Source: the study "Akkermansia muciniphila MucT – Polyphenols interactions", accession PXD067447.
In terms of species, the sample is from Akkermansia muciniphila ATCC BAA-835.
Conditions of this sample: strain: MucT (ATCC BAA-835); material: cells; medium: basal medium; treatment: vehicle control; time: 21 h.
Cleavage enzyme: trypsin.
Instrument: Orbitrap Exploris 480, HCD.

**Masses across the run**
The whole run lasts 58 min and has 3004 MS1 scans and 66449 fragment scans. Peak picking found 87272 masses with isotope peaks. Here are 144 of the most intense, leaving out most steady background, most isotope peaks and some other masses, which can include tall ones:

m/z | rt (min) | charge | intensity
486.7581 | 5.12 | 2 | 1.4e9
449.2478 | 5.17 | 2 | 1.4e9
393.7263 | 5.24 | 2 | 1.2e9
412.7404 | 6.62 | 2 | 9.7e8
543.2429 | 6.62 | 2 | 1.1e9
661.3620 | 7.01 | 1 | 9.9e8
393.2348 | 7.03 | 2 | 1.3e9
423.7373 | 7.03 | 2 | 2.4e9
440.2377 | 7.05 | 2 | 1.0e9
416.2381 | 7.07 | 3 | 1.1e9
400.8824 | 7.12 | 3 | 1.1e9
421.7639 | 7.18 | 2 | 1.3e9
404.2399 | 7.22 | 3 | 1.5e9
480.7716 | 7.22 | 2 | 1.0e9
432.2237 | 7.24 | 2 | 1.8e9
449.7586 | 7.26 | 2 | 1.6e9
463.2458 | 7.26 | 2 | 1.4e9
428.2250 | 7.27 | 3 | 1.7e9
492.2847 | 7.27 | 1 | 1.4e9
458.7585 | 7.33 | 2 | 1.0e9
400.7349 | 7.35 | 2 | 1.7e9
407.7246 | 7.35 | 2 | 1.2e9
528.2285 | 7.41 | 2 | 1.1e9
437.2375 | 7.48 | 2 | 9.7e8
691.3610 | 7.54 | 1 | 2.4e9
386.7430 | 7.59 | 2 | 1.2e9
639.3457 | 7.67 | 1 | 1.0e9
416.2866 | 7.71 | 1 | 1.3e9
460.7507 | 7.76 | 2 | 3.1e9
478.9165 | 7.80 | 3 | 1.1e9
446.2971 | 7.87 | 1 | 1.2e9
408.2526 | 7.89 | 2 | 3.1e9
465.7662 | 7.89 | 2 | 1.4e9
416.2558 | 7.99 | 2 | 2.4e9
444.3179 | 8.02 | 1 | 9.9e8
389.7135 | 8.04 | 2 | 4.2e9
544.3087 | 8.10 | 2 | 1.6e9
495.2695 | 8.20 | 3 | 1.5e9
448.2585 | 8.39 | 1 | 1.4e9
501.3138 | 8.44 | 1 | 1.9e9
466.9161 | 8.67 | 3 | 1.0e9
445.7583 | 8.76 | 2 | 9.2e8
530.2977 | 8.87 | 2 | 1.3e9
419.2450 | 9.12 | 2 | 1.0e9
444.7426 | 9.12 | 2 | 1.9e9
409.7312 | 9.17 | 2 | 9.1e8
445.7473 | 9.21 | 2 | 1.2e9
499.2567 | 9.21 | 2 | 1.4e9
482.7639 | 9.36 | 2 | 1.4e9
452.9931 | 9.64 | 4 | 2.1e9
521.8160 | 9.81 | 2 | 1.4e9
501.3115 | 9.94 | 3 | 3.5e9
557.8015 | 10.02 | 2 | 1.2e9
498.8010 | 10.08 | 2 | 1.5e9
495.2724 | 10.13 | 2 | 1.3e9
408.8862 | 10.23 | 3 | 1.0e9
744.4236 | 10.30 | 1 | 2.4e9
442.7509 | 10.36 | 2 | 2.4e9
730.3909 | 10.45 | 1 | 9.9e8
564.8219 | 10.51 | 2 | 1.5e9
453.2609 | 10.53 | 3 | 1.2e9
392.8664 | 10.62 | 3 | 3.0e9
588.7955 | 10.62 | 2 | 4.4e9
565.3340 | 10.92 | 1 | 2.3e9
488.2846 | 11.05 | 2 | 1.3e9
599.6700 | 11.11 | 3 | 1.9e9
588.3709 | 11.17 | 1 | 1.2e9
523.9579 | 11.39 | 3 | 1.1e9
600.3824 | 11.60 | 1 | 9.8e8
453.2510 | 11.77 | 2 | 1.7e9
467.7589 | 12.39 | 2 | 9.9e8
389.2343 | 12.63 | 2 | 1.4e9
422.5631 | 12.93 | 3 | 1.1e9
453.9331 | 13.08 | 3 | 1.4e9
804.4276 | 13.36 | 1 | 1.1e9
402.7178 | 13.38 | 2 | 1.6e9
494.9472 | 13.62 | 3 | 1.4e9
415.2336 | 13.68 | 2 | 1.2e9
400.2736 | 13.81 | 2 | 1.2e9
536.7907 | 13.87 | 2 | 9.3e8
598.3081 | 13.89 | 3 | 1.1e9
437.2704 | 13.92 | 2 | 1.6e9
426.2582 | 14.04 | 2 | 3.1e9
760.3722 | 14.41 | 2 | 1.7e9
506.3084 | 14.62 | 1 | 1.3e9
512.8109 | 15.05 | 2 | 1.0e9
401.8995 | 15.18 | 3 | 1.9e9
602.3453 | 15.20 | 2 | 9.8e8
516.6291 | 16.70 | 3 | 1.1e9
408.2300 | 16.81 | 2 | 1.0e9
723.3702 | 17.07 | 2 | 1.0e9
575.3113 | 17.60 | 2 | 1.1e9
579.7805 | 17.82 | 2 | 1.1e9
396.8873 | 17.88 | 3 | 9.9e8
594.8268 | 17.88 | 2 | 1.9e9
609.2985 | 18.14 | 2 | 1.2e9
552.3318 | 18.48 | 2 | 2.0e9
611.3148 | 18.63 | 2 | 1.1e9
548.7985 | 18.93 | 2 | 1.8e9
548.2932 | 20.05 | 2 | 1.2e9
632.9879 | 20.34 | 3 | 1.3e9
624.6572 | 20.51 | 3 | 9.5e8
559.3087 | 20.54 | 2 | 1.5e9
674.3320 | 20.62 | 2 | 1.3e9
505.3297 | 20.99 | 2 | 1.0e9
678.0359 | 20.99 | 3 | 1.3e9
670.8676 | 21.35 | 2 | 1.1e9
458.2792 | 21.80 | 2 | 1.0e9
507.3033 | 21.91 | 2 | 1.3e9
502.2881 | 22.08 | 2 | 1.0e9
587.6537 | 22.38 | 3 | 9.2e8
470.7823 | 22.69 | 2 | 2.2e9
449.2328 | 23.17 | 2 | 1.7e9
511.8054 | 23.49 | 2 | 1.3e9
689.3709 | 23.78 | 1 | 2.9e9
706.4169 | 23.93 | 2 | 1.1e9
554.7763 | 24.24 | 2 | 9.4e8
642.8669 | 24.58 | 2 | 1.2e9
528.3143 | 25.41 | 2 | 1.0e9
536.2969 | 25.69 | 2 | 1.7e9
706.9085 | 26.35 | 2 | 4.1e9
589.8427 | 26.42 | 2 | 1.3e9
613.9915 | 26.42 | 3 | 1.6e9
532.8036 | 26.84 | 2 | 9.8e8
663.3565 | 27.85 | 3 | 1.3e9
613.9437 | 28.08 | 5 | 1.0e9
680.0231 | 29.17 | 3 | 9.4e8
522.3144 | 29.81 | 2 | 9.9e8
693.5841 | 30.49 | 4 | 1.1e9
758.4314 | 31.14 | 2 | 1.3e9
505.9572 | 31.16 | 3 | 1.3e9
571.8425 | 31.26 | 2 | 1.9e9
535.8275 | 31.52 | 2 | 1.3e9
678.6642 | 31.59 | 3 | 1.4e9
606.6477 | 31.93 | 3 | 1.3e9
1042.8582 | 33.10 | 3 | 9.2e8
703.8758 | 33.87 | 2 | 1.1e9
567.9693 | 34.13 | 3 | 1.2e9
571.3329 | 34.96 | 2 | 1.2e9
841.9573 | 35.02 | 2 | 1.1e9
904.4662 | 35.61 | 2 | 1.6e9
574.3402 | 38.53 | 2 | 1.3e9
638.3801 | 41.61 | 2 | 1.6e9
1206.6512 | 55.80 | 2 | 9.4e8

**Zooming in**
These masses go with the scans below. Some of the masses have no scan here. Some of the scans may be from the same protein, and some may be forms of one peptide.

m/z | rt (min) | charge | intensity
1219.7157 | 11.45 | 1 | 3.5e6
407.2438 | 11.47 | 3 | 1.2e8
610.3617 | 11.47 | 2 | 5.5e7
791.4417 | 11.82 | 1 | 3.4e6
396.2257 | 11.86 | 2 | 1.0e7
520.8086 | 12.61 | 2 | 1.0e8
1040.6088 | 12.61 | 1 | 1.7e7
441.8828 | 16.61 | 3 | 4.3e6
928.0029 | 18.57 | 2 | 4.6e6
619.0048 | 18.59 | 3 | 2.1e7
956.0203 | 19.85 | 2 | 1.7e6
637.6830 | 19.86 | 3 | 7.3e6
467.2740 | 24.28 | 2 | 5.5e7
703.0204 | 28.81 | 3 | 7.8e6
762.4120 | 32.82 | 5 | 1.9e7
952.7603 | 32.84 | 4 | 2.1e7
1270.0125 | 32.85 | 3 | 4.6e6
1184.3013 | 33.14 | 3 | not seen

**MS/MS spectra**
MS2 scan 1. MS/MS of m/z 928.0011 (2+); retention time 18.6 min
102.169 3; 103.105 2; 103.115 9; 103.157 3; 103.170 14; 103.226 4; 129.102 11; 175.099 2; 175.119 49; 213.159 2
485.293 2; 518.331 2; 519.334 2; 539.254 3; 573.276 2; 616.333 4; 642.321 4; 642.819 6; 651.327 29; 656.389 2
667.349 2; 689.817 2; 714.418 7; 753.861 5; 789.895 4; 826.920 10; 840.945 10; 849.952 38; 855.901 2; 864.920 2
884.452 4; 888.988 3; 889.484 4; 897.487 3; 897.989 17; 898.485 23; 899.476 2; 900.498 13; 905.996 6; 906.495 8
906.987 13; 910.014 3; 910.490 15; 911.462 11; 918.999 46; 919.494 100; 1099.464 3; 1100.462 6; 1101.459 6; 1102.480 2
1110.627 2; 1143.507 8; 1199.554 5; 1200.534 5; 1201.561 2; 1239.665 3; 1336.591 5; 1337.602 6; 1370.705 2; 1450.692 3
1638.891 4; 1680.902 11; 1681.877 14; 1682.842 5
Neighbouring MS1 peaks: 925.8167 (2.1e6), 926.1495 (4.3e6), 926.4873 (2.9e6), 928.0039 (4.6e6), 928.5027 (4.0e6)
Best hit: VIIIDQNTGREMPGRR (90%)
Protein: Protein translocase subunit SecA (secA, B2UPV6)
Explained peaks:
- 175.119: y1
- 213.159: b2
- 485.293: y4
- 616.333: y5
- 642.321: y11-H2O++
- 642.819: y11-NH3++
- 651.327: y11++
- 840.945: b15++
- 884.452: y7-NH3
- 918.999: prec-H2O++
- 919.494: prec-NH3++
- 1110.627: b10
- 1239.665: b11
- 1370.705: b12

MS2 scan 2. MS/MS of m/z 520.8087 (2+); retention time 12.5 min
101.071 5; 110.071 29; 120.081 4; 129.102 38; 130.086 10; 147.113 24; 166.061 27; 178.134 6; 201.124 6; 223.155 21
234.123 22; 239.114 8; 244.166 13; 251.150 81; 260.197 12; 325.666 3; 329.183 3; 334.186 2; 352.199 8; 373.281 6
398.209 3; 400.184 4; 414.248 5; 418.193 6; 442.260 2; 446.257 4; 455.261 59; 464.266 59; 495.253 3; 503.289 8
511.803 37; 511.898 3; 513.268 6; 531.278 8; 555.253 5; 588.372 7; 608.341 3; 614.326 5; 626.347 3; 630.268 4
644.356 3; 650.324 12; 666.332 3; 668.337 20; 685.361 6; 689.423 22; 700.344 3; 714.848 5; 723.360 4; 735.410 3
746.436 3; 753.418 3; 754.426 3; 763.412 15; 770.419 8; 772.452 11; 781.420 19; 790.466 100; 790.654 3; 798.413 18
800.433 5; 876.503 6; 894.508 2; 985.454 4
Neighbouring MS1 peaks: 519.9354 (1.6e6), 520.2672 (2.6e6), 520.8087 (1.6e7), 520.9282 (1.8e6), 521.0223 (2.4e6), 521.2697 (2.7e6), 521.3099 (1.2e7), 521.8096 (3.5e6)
Best hit: LHTTSQLLK (99%)
Protein: Protein translocase subunit SecA (secA, B2UPV6)
Explained peaks:
- 101.071: immonium Q
- 110.071: immonium H
- 129.102: y1-H2O
- 130.086: y1-NH3
- 147.113: y1
- 223.155: a2
- 239.114: internal HT
- 251.150: b2
- 260.197: y2
- 325.666: b6-H2O++
- 329.183: internal SQL
- 334.186: b3-H2O
- 352.199: b3
- 373.281: y3
- 418.193: internal TTSQ
- 455.261: y8-H2O++
- 464.266: y8++
- 511.803: prec-H2O++
- 588.372: y5
- 650.324: b6-H2O
- 668.337: b6
- 689.423: y6
- 763.412: b7-H2O
- 772.452: y7-H2O
- 781.420: b7
- 790.466: y7
- 894.508: b8

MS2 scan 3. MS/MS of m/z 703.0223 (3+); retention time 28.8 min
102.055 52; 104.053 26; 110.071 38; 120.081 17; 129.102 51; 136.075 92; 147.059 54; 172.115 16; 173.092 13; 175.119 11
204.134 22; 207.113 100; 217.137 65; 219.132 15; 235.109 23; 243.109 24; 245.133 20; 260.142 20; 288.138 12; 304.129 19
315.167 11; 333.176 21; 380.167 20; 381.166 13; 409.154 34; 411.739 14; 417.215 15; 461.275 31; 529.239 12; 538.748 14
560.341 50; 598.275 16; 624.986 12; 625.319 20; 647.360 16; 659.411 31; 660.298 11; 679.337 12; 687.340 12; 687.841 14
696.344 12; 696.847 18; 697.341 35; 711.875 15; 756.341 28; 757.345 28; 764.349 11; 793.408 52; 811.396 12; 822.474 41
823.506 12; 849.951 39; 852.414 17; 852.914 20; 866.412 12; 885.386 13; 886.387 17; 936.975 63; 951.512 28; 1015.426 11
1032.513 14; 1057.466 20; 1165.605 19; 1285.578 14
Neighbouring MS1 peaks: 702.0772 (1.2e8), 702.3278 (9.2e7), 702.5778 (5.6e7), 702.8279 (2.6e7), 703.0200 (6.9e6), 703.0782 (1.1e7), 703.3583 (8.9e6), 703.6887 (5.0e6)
Best hit: AYC[Propionamide]IYEKDVEYVVKEGK (90%)
Protein: Protein translocase subunit SecA (secA, B2UPV6)
Explained peaks:
- 102.055: immonium E
- 129.102: y1-H2O
- 136.075: immonium Y
- 204.134: y2
- 207.113: a2
- 235.109: b2
- 260.142: internal C[Propionamide]I-CO
- 288.138: internal C[Propionamide]I
- 315.167: y3-H2O
- 333.176: y3
- 409.154: b3
- 411.739: y7++
- 461.275: y4
- 529.239: b8++
- 560.341: y5
- 624.986: y15+++
- 625.319: y15+++ isotope
- 647.360: y11++
- 659.411: y6
- 679.337: y16+++
- 697.341: prec-NH3+++
- 711.875: y12++
- 793.408: y13++
- 822.474: y7
- 849.951: y14++
- 936.975: y15++
- 951.512: y8
- 1057.466: b8
- 1165.605: y10
- 1285.578: b10

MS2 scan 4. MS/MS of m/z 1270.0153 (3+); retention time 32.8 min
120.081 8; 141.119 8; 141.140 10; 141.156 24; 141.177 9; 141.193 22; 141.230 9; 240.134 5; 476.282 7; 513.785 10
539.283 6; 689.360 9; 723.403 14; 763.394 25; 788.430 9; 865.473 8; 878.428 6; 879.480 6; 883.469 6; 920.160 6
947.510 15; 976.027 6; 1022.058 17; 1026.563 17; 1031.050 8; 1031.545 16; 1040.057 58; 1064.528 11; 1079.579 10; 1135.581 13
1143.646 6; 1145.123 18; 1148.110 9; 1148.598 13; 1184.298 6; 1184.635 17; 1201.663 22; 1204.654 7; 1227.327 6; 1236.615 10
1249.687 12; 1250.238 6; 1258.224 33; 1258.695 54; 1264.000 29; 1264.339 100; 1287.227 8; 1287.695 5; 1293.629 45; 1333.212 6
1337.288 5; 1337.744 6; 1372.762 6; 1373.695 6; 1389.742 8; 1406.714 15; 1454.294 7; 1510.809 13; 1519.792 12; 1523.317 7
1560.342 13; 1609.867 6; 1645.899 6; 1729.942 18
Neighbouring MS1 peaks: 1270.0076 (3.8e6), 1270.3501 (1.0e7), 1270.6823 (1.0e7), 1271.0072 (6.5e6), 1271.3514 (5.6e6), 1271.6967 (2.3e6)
Best hit: EKFNAVVNKIQELHDKGQPILIGTASVDASETLSR (99%)
Protein: Protein translocase subunit SecA (secA, B2UPV6)
Explained peaks:
- 120.081: immonium F
- 240.134: b2-H2O
- 476.282: y4
- 689.360: b6
- 763.394: y7
- 788.430: b7
- 865.473: y17++
- 878.428: y8
- 883.469: b15++
- 947.510: b16++
- 976.027: b17++
- 1022.058: y20++
- 1031.050: b18-H2O++
- 1031.545: b18-NH3++
- 1040.057: b18++
- 1064.528: y10
- 1079.579: y21++
- 1135.581: y11
- 1143.646: b10
- 1145.123: b20++
- 1148.110: y22++
- 1184.298: y33+++
- 1184.635: y33+++ isotope
- 1201.663: b21++
- 1204.654: y23++
- 1236.615: y12
- 1249.687: b22-NH3++
- 1258.224: b22++
- 1264.000: prec-H2O+++
- 1264.339: prec-NH3+++
- 1293.629: y13
- 1333.212: y25++
- 1372.762: b25++
- 1389.742: y26++
- 1406.714: y14
- 1510.809: y28++
- 1519.792: y15
- 1523.317: b28++
- 1560.342: y29++
- 1609.867: y30++
- 1729.942: y17

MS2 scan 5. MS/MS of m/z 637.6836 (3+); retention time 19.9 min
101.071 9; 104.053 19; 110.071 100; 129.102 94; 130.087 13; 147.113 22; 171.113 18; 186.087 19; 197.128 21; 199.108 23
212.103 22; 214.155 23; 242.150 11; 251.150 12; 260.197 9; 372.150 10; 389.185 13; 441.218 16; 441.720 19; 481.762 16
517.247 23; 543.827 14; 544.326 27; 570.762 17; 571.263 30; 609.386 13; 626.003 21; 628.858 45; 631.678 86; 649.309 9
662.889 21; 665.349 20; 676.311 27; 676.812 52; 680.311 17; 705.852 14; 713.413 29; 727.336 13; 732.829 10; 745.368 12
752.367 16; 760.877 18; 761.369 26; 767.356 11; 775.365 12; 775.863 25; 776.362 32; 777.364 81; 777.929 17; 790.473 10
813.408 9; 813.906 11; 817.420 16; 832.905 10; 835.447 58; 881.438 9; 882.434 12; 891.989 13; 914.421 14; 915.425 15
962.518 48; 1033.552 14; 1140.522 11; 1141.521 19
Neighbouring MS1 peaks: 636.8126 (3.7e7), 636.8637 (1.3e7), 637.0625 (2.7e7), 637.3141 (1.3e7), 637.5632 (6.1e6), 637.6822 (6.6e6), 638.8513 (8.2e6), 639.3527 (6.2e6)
Against scan 2, this peptide measures about 870.43 Da heavier. Shared peaks include that scan's y1, y2 and y7.
Best hit: QLDETGARLHTTSQLLK (99%)
Protein: Protein translocase subunit SecA (secA, B2UPV6)
Explained peaks:
- 101.071: a1
- 110.071: immonium H
- 129.102: y1-H2O
- 130.087: y1-NH3
- 147.113: y1
- 214.155: a2
- 242.150: b2
- 260.197: y2
- 631.678: prec-H2O+++
- 662.889: y12++
- 705.852: b13++
- 713.413: y13++
- 760.877: b14-H2O++
- 761.369: b14-NH3++
- 777.929: y14++
- 790.473: y7
- 817.420: b15-H2O++
- 835.447: y15++
- 891.989: y16++
Probable second peptide in the scan: MKNQEIHLPTPNPEHPYGGGNGR/4 at m/z 636.56, with y6 517.247, y7 680.311, y8 777.364, y9 914.421, y11 1140.522

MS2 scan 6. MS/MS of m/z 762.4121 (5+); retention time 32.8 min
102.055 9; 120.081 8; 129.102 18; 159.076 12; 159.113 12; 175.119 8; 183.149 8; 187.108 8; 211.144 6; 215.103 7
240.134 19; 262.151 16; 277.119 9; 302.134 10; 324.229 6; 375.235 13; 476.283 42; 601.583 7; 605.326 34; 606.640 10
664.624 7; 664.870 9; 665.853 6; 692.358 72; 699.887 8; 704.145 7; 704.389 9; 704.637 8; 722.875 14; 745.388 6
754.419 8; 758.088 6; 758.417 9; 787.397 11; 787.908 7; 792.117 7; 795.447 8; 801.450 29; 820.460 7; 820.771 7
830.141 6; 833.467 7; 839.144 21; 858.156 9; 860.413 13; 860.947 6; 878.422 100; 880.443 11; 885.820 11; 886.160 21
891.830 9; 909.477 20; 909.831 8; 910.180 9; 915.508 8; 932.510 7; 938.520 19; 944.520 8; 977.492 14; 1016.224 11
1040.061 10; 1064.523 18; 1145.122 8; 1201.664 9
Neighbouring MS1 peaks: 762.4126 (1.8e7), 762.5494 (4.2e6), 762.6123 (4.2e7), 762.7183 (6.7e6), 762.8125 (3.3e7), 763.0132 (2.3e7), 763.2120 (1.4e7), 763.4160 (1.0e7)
The same neutral mass as scan 4, at another charge and at about the same time. Recurring here: that scan's b18++, b20++, b21++, y4, y8 and y10.
Best hit: EKFNAVVNKIQELHDKGQPILIGTASVDASETLSR (90%)
Protein: Protein translocase subunit SecA (secA, B2UPV6)
Explained peaks:
- 102.055: a1
- 120.081: immonium F
- 159.076: internal GT
- 159.113: internal SV-CO
- 175.119: y1
- 183.149: internal PI-CO
- 187.108: internal SV
- 211.144: internal PI
- 215.103: internal VD
- 240.134: b2-H2O
- 262.151: y2
- 302.134: internal SVD
- 324.229: internal PIL
- 375.235: y3
- 476.283: y4
- 605.326: y5
- 692.358: y6
- 745.388: y7-H2O
- 801.450: b21+++
- 839.144: b22+++
- 860.413: y8-H2O
- 878.422: y8
- 891.830: b24+++
- 915.508: b25+++
- 944.520: b26+++
- 977.492: y9
- 1040.061: b18++
- 1064.523: y10
- 1145.122: b20++
- 1201.664: b21++

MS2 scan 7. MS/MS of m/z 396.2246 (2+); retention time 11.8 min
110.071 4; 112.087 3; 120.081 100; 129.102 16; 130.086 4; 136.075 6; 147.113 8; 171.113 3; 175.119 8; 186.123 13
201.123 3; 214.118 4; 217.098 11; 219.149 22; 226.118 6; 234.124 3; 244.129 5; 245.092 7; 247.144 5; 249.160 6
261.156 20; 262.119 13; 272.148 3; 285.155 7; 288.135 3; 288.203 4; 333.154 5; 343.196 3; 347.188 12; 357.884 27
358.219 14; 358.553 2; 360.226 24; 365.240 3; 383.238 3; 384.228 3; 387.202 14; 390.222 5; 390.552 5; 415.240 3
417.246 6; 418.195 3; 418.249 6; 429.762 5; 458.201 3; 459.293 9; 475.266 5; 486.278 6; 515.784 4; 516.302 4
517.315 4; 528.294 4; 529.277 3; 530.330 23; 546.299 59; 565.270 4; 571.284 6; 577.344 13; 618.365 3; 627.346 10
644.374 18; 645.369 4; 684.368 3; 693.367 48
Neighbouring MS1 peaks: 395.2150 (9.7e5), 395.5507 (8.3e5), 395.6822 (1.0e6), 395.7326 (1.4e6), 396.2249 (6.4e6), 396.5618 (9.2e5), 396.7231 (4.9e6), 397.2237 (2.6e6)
Best hit: FNAVVNK (99%)
Protein: Protein translocase subunit SecA (secA, B2UPV6)
Explained peaks:
- 120.081: immonium F
- 129.102: y1-H2O
- 130.086: y1-NH3
- 147.113: y1
- 234.124: a2
- 244.129: y2-NH3
- 245.092: b2-NH3
- 261.156: y2
- 262.119: b2
- 285.155: internal NAV
- 333.154: b3
- 343.196: y3-NH3
- 360.226: y3
- 459.293: y4
- 530.330: y5
- 627.346: y6-NH3
- 644.374: y6

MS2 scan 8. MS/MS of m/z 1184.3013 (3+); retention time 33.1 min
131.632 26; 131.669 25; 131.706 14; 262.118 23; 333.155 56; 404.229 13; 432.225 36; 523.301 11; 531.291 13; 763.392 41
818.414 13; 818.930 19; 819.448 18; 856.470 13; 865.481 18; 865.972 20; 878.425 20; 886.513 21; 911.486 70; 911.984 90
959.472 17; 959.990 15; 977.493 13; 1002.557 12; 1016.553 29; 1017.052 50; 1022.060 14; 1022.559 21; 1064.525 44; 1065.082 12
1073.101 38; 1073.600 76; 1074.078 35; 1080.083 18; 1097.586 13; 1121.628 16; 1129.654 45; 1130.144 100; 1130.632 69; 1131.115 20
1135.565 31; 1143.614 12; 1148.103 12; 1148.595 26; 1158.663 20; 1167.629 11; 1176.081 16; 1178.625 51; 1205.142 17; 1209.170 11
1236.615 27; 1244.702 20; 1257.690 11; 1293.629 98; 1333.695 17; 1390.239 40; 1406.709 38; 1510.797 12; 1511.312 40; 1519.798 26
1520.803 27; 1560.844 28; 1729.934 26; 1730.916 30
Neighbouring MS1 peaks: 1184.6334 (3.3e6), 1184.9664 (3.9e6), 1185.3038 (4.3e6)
Against scan 4, the neutral mass is about 257.14 Da lighter. Shared peaks include scan 4's y13, y14, y15, y17, y17++, y20++, y22++ and y28++. Shifted by that mass, divided by the ion's charge: scan 4's b6 to 432.225 (b4 here), b7 to 531.291 (b5 here), b10 to 886.513 (b8 here), b16++ to 818.930 (b14++ here), b18++ to 911.486 (b16++ here).
Best hit: FNAVVNKIQELHDKGQPILIGTASVDASETLSR (99%)
Protein: Protein translocase subunit SecA (secA, B2UPV6)
Explained peaks:
- 262.118: b2
- 333.155: b3
- 404.229: a4
- 432.225: b4
- 531.291: b5
- 763.392: y7
- 818.930: b14++
- 856.470: y17-H2O++
- 865.481: y17++
- 878.425: y8
- 886.513: b8
- 911.486: b16++
- 911.984: b16++ isotope
- 959.472: y9-H2O
- 977.493: y9
- 1016.553: b18++
- 1017.052: b18++ isotope
- 1022.060: y20++
- 1022.559: y20++ isotope
- 1064.525: y10
- 1073.101: b19++
- 1073.600: b19++ isotope
- 1129.654: b20++
- 1135.565: y11
- 1143.614: b10
- 1148.103: y22++
- 1178.625: prec-NH3+++
- 1236.615: y12
- 1293.629: y13
- 1406.709: y14
- 1510.797: y28++
- 1511.312: y28++ isotope
- 1519.798: y15
- 1520.803: y15 isotope
- 1729.934: y17

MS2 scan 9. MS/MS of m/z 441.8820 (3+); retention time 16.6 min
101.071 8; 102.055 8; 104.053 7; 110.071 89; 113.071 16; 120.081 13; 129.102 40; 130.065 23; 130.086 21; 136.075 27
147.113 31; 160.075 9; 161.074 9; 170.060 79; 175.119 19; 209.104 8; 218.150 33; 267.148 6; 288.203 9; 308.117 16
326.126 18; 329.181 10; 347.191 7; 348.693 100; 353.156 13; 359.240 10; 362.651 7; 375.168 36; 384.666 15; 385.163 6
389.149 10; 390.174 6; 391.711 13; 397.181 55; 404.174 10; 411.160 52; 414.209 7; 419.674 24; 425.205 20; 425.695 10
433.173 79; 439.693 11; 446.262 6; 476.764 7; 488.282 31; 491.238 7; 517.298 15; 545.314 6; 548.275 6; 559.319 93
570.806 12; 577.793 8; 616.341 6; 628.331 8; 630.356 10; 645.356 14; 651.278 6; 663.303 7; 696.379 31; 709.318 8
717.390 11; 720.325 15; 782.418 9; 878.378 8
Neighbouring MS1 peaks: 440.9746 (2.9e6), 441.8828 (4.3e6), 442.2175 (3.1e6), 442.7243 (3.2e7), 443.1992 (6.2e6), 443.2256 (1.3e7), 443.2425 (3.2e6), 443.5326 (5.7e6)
Best hit: unassigned

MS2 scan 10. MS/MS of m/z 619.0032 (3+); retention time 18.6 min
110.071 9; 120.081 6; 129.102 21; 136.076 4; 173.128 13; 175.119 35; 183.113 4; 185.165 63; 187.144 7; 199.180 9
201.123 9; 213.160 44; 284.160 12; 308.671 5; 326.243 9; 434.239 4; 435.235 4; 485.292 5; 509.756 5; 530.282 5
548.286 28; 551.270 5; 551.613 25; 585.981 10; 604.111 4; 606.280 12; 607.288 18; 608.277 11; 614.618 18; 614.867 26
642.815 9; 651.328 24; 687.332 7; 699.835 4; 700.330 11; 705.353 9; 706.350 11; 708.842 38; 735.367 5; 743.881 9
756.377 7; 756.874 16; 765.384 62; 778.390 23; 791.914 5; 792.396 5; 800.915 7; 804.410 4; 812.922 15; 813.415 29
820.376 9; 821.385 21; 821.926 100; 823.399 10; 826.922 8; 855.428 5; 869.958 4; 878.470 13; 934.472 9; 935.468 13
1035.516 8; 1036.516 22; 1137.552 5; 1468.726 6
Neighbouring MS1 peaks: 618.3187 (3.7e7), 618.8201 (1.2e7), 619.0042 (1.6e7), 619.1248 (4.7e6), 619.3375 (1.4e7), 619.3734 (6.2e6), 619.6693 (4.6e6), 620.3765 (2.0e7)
The same neutral mass as scan 1, at another charge and at about the same time. Recurring here: scan 1's b2, y1, y4 and y11++.
Best hit: VIIIDQNTGREMPGRR (99%)
Protein: Protein translocase subunit SecA (secA, B2UPV6)
Explained peaks:
- 175.119: y1
- 185.165: a2
- 213.160: b2
- 308.671: y5++
- 326.243: b3
- 485.292: y4
- 530.282: y9++
- 548.286: y14+++
- 585.981: y15+++
- 642.815: y11-NH3++
- 651.328: y11++
- 699.835: y12-H2O++
- 700.330: y12-NH3++
- 708.842: y12++
- 756.377: y13-H2O++
- 756.874: y13-NH3++
- 765.384: y13++
- 812.922: y14-H2O++
- 813.415: y14-NH3++
- 821.926: y14++
- 869.958: y15-NH3++
- 878.470: y15++

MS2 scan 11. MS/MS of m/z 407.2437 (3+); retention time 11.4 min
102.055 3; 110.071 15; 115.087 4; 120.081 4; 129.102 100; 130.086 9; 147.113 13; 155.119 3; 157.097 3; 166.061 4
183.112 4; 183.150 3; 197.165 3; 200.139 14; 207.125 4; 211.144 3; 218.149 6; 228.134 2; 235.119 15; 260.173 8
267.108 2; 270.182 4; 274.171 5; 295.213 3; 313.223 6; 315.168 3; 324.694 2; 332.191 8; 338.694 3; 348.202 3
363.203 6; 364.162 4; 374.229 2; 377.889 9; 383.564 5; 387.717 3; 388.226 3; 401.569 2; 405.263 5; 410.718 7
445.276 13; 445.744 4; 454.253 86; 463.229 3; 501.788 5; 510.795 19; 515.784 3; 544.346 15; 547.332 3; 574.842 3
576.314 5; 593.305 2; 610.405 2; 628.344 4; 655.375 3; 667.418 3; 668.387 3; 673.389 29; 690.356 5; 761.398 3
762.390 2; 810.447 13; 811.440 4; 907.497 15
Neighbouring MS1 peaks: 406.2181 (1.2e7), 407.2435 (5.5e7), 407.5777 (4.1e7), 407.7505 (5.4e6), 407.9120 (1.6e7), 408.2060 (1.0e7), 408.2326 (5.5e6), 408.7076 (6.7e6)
Best hit: AKIPHEVLNAK (99%)
Protein: Protein translocase subunit SecA (secA, B2UPV6)
Explained peaks:
- 102.055: immonium E
- 110.071: immonium H
- 129.102: y1-H2O
- 130.086: y1-NH3
- 147.113: y1
- 183.112: b2-NH3
- 183.150: internal IP-CO
- 200.139: b2
- 207.125: internal PH-CO
- 211.144: internal IP
- 218.149: y2
- 228.134: internal LN
- 235.119: internal PH
- 267.108: internal HE
- 274.171: b5++
- 295.213: b3-H2O
- 313.223: b3
- 315.168: y3-NH3
- 332.191: y3
- 338.694: b6++
- 348.202: internal IPH
- 364.162: internal PHE
- 383.564: y10+++
- 388.226: b7++
- 401.569: prec-NH3+++
- 445.276: y4
- 445.744: y8-NH3++
- 454.253: y8++
- 463.229: internal PHEV
- 501.788: b9++
- 510.795: y9++
- 544.346: y5
- 547.332: b5
- 574.842: y10++
- 576.314: internal PHEVL
- 655.375: y6-H2O
- 673.389: y6
- 690.356: internal PHEVLN
- 810.447: y7
- 907.497: y8

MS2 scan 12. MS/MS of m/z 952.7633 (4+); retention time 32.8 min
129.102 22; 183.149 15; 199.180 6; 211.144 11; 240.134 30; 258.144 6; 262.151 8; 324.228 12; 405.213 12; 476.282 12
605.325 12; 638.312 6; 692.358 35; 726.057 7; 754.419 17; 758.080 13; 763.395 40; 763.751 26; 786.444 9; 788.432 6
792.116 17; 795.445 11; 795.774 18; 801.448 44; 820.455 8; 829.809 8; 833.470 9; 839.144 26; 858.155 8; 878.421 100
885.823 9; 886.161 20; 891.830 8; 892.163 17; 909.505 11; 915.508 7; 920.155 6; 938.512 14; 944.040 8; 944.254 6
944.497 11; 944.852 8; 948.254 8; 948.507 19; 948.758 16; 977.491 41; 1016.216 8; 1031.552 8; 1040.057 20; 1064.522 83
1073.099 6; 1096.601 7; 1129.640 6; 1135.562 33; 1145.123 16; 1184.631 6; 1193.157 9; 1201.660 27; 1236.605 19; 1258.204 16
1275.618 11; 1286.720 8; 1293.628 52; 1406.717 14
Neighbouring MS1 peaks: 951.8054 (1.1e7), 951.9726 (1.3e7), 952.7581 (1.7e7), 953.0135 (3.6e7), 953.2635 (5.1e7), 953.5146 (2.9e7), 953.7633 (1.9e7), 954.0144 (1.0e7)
The same neutral mass as scan 4, at another charge and at about the same time. The peaks in common include scan 4's y4, y7, y8, y10, y11, y12, y13 and y14.
Best hit: EKFNAVVNKIQELHDKGQPILIGTASVDASETLSR (98%)
Protein: Protein translocase subunit SecA (secA, B2UPV6)
Explained peaks:
- 183.149: internal PI-CO
- 211.144: internal PI
- 240.134: b2-H2O
- 258.144: b2
- 262.151: y2
- 324.228: internal PIL
- 405.213: b3
- 476.282: y4
- 605.325: y5
- 638.312: y13-H2O++
- 692.358: y6
- 726.057: b19+++
- 763.395: y7
- 763.751: b20+++
- 788.432: b7
- 801.448: b21+++
- 839.144: b22+++
- 858.155: b23+++
- 878.421: y8
- 891.830: b24+++
- 892.163: b24+++ isotope
- 915.508: b25+++
- 938.512: b16-H2O++
- 948.254: prec-H2O++++
- 948.507: prec-NH3++++
- 948.758: prec-NH3++++ isotope
- 977.491: y9
- 1040.057: b18++
- 1064.522: y10
- 1135.562: y11
- 1145.123: b20++
- 1193.157: b21-NH3++
- 1201.660: b21++
- 1236.605: y12
- 1258.204: b22++
- 1275.618: y13-H2O
- 1286.720: b23++
- 1293.628: y13
- 1406.717: y14

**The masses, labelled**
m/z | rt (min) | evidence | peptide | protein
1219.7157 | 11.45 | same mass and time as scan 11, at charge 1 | AKIPHEVLNAK | secA
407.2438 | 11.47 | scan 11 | AKIPHEVLNAK | secA
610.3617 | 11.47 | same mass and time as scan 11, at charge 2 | AKIPHEVLNAK | secA
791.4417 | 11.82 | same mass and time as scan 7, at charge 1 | FNAVVNK | secA
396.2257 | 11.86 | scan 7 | FNAVVNK | secA
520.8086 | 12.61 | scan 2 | LHTTSQLLK | secA
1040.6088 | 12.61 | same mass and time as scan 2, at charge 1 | LHTTSQLLK | secA
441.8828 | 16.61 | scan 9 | unassigned | -
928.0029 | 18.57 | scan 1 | VIIIDQNTGREMPGRR | secA
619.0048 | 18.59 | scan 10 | VIIIDQNTGREMPGRR | secA
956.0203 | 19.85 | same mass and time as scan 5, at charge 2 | QLDETGARLHTTSQLLK | secA
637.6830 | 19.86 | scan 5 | QLDETGARLHTTSQLLK | secA
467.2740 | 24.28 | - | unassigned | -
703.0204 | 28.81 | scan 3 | AYC[Propionamide]IYEKDVEYVVKEGK | secA
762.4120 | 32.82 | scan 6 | EKFNAVVNKIQELHDKGQPILIGTASVDASETLSR | secA
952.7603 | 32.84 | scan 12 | EKFNAVVNKIQELHDKGQPILIGTASVDASETLSR | secA
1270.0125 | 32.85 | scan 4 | EKFNAVVNKIQELHDKGQPILIGTASVDASETLSR | secA
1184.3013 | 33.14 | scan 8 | FNAVVNKIQELHDKGQPILIGTASVDASETLSR | secA

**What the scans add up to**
- Scans 1, 2, 3, 4, 5, 6, 7, 8, 10, 11 and 12: 8 peptides of Protein translocase subunit SecA (secA, B2UPV6). These scans cover residues 472-521, 606-640 and 645-655 of its 1117 residues.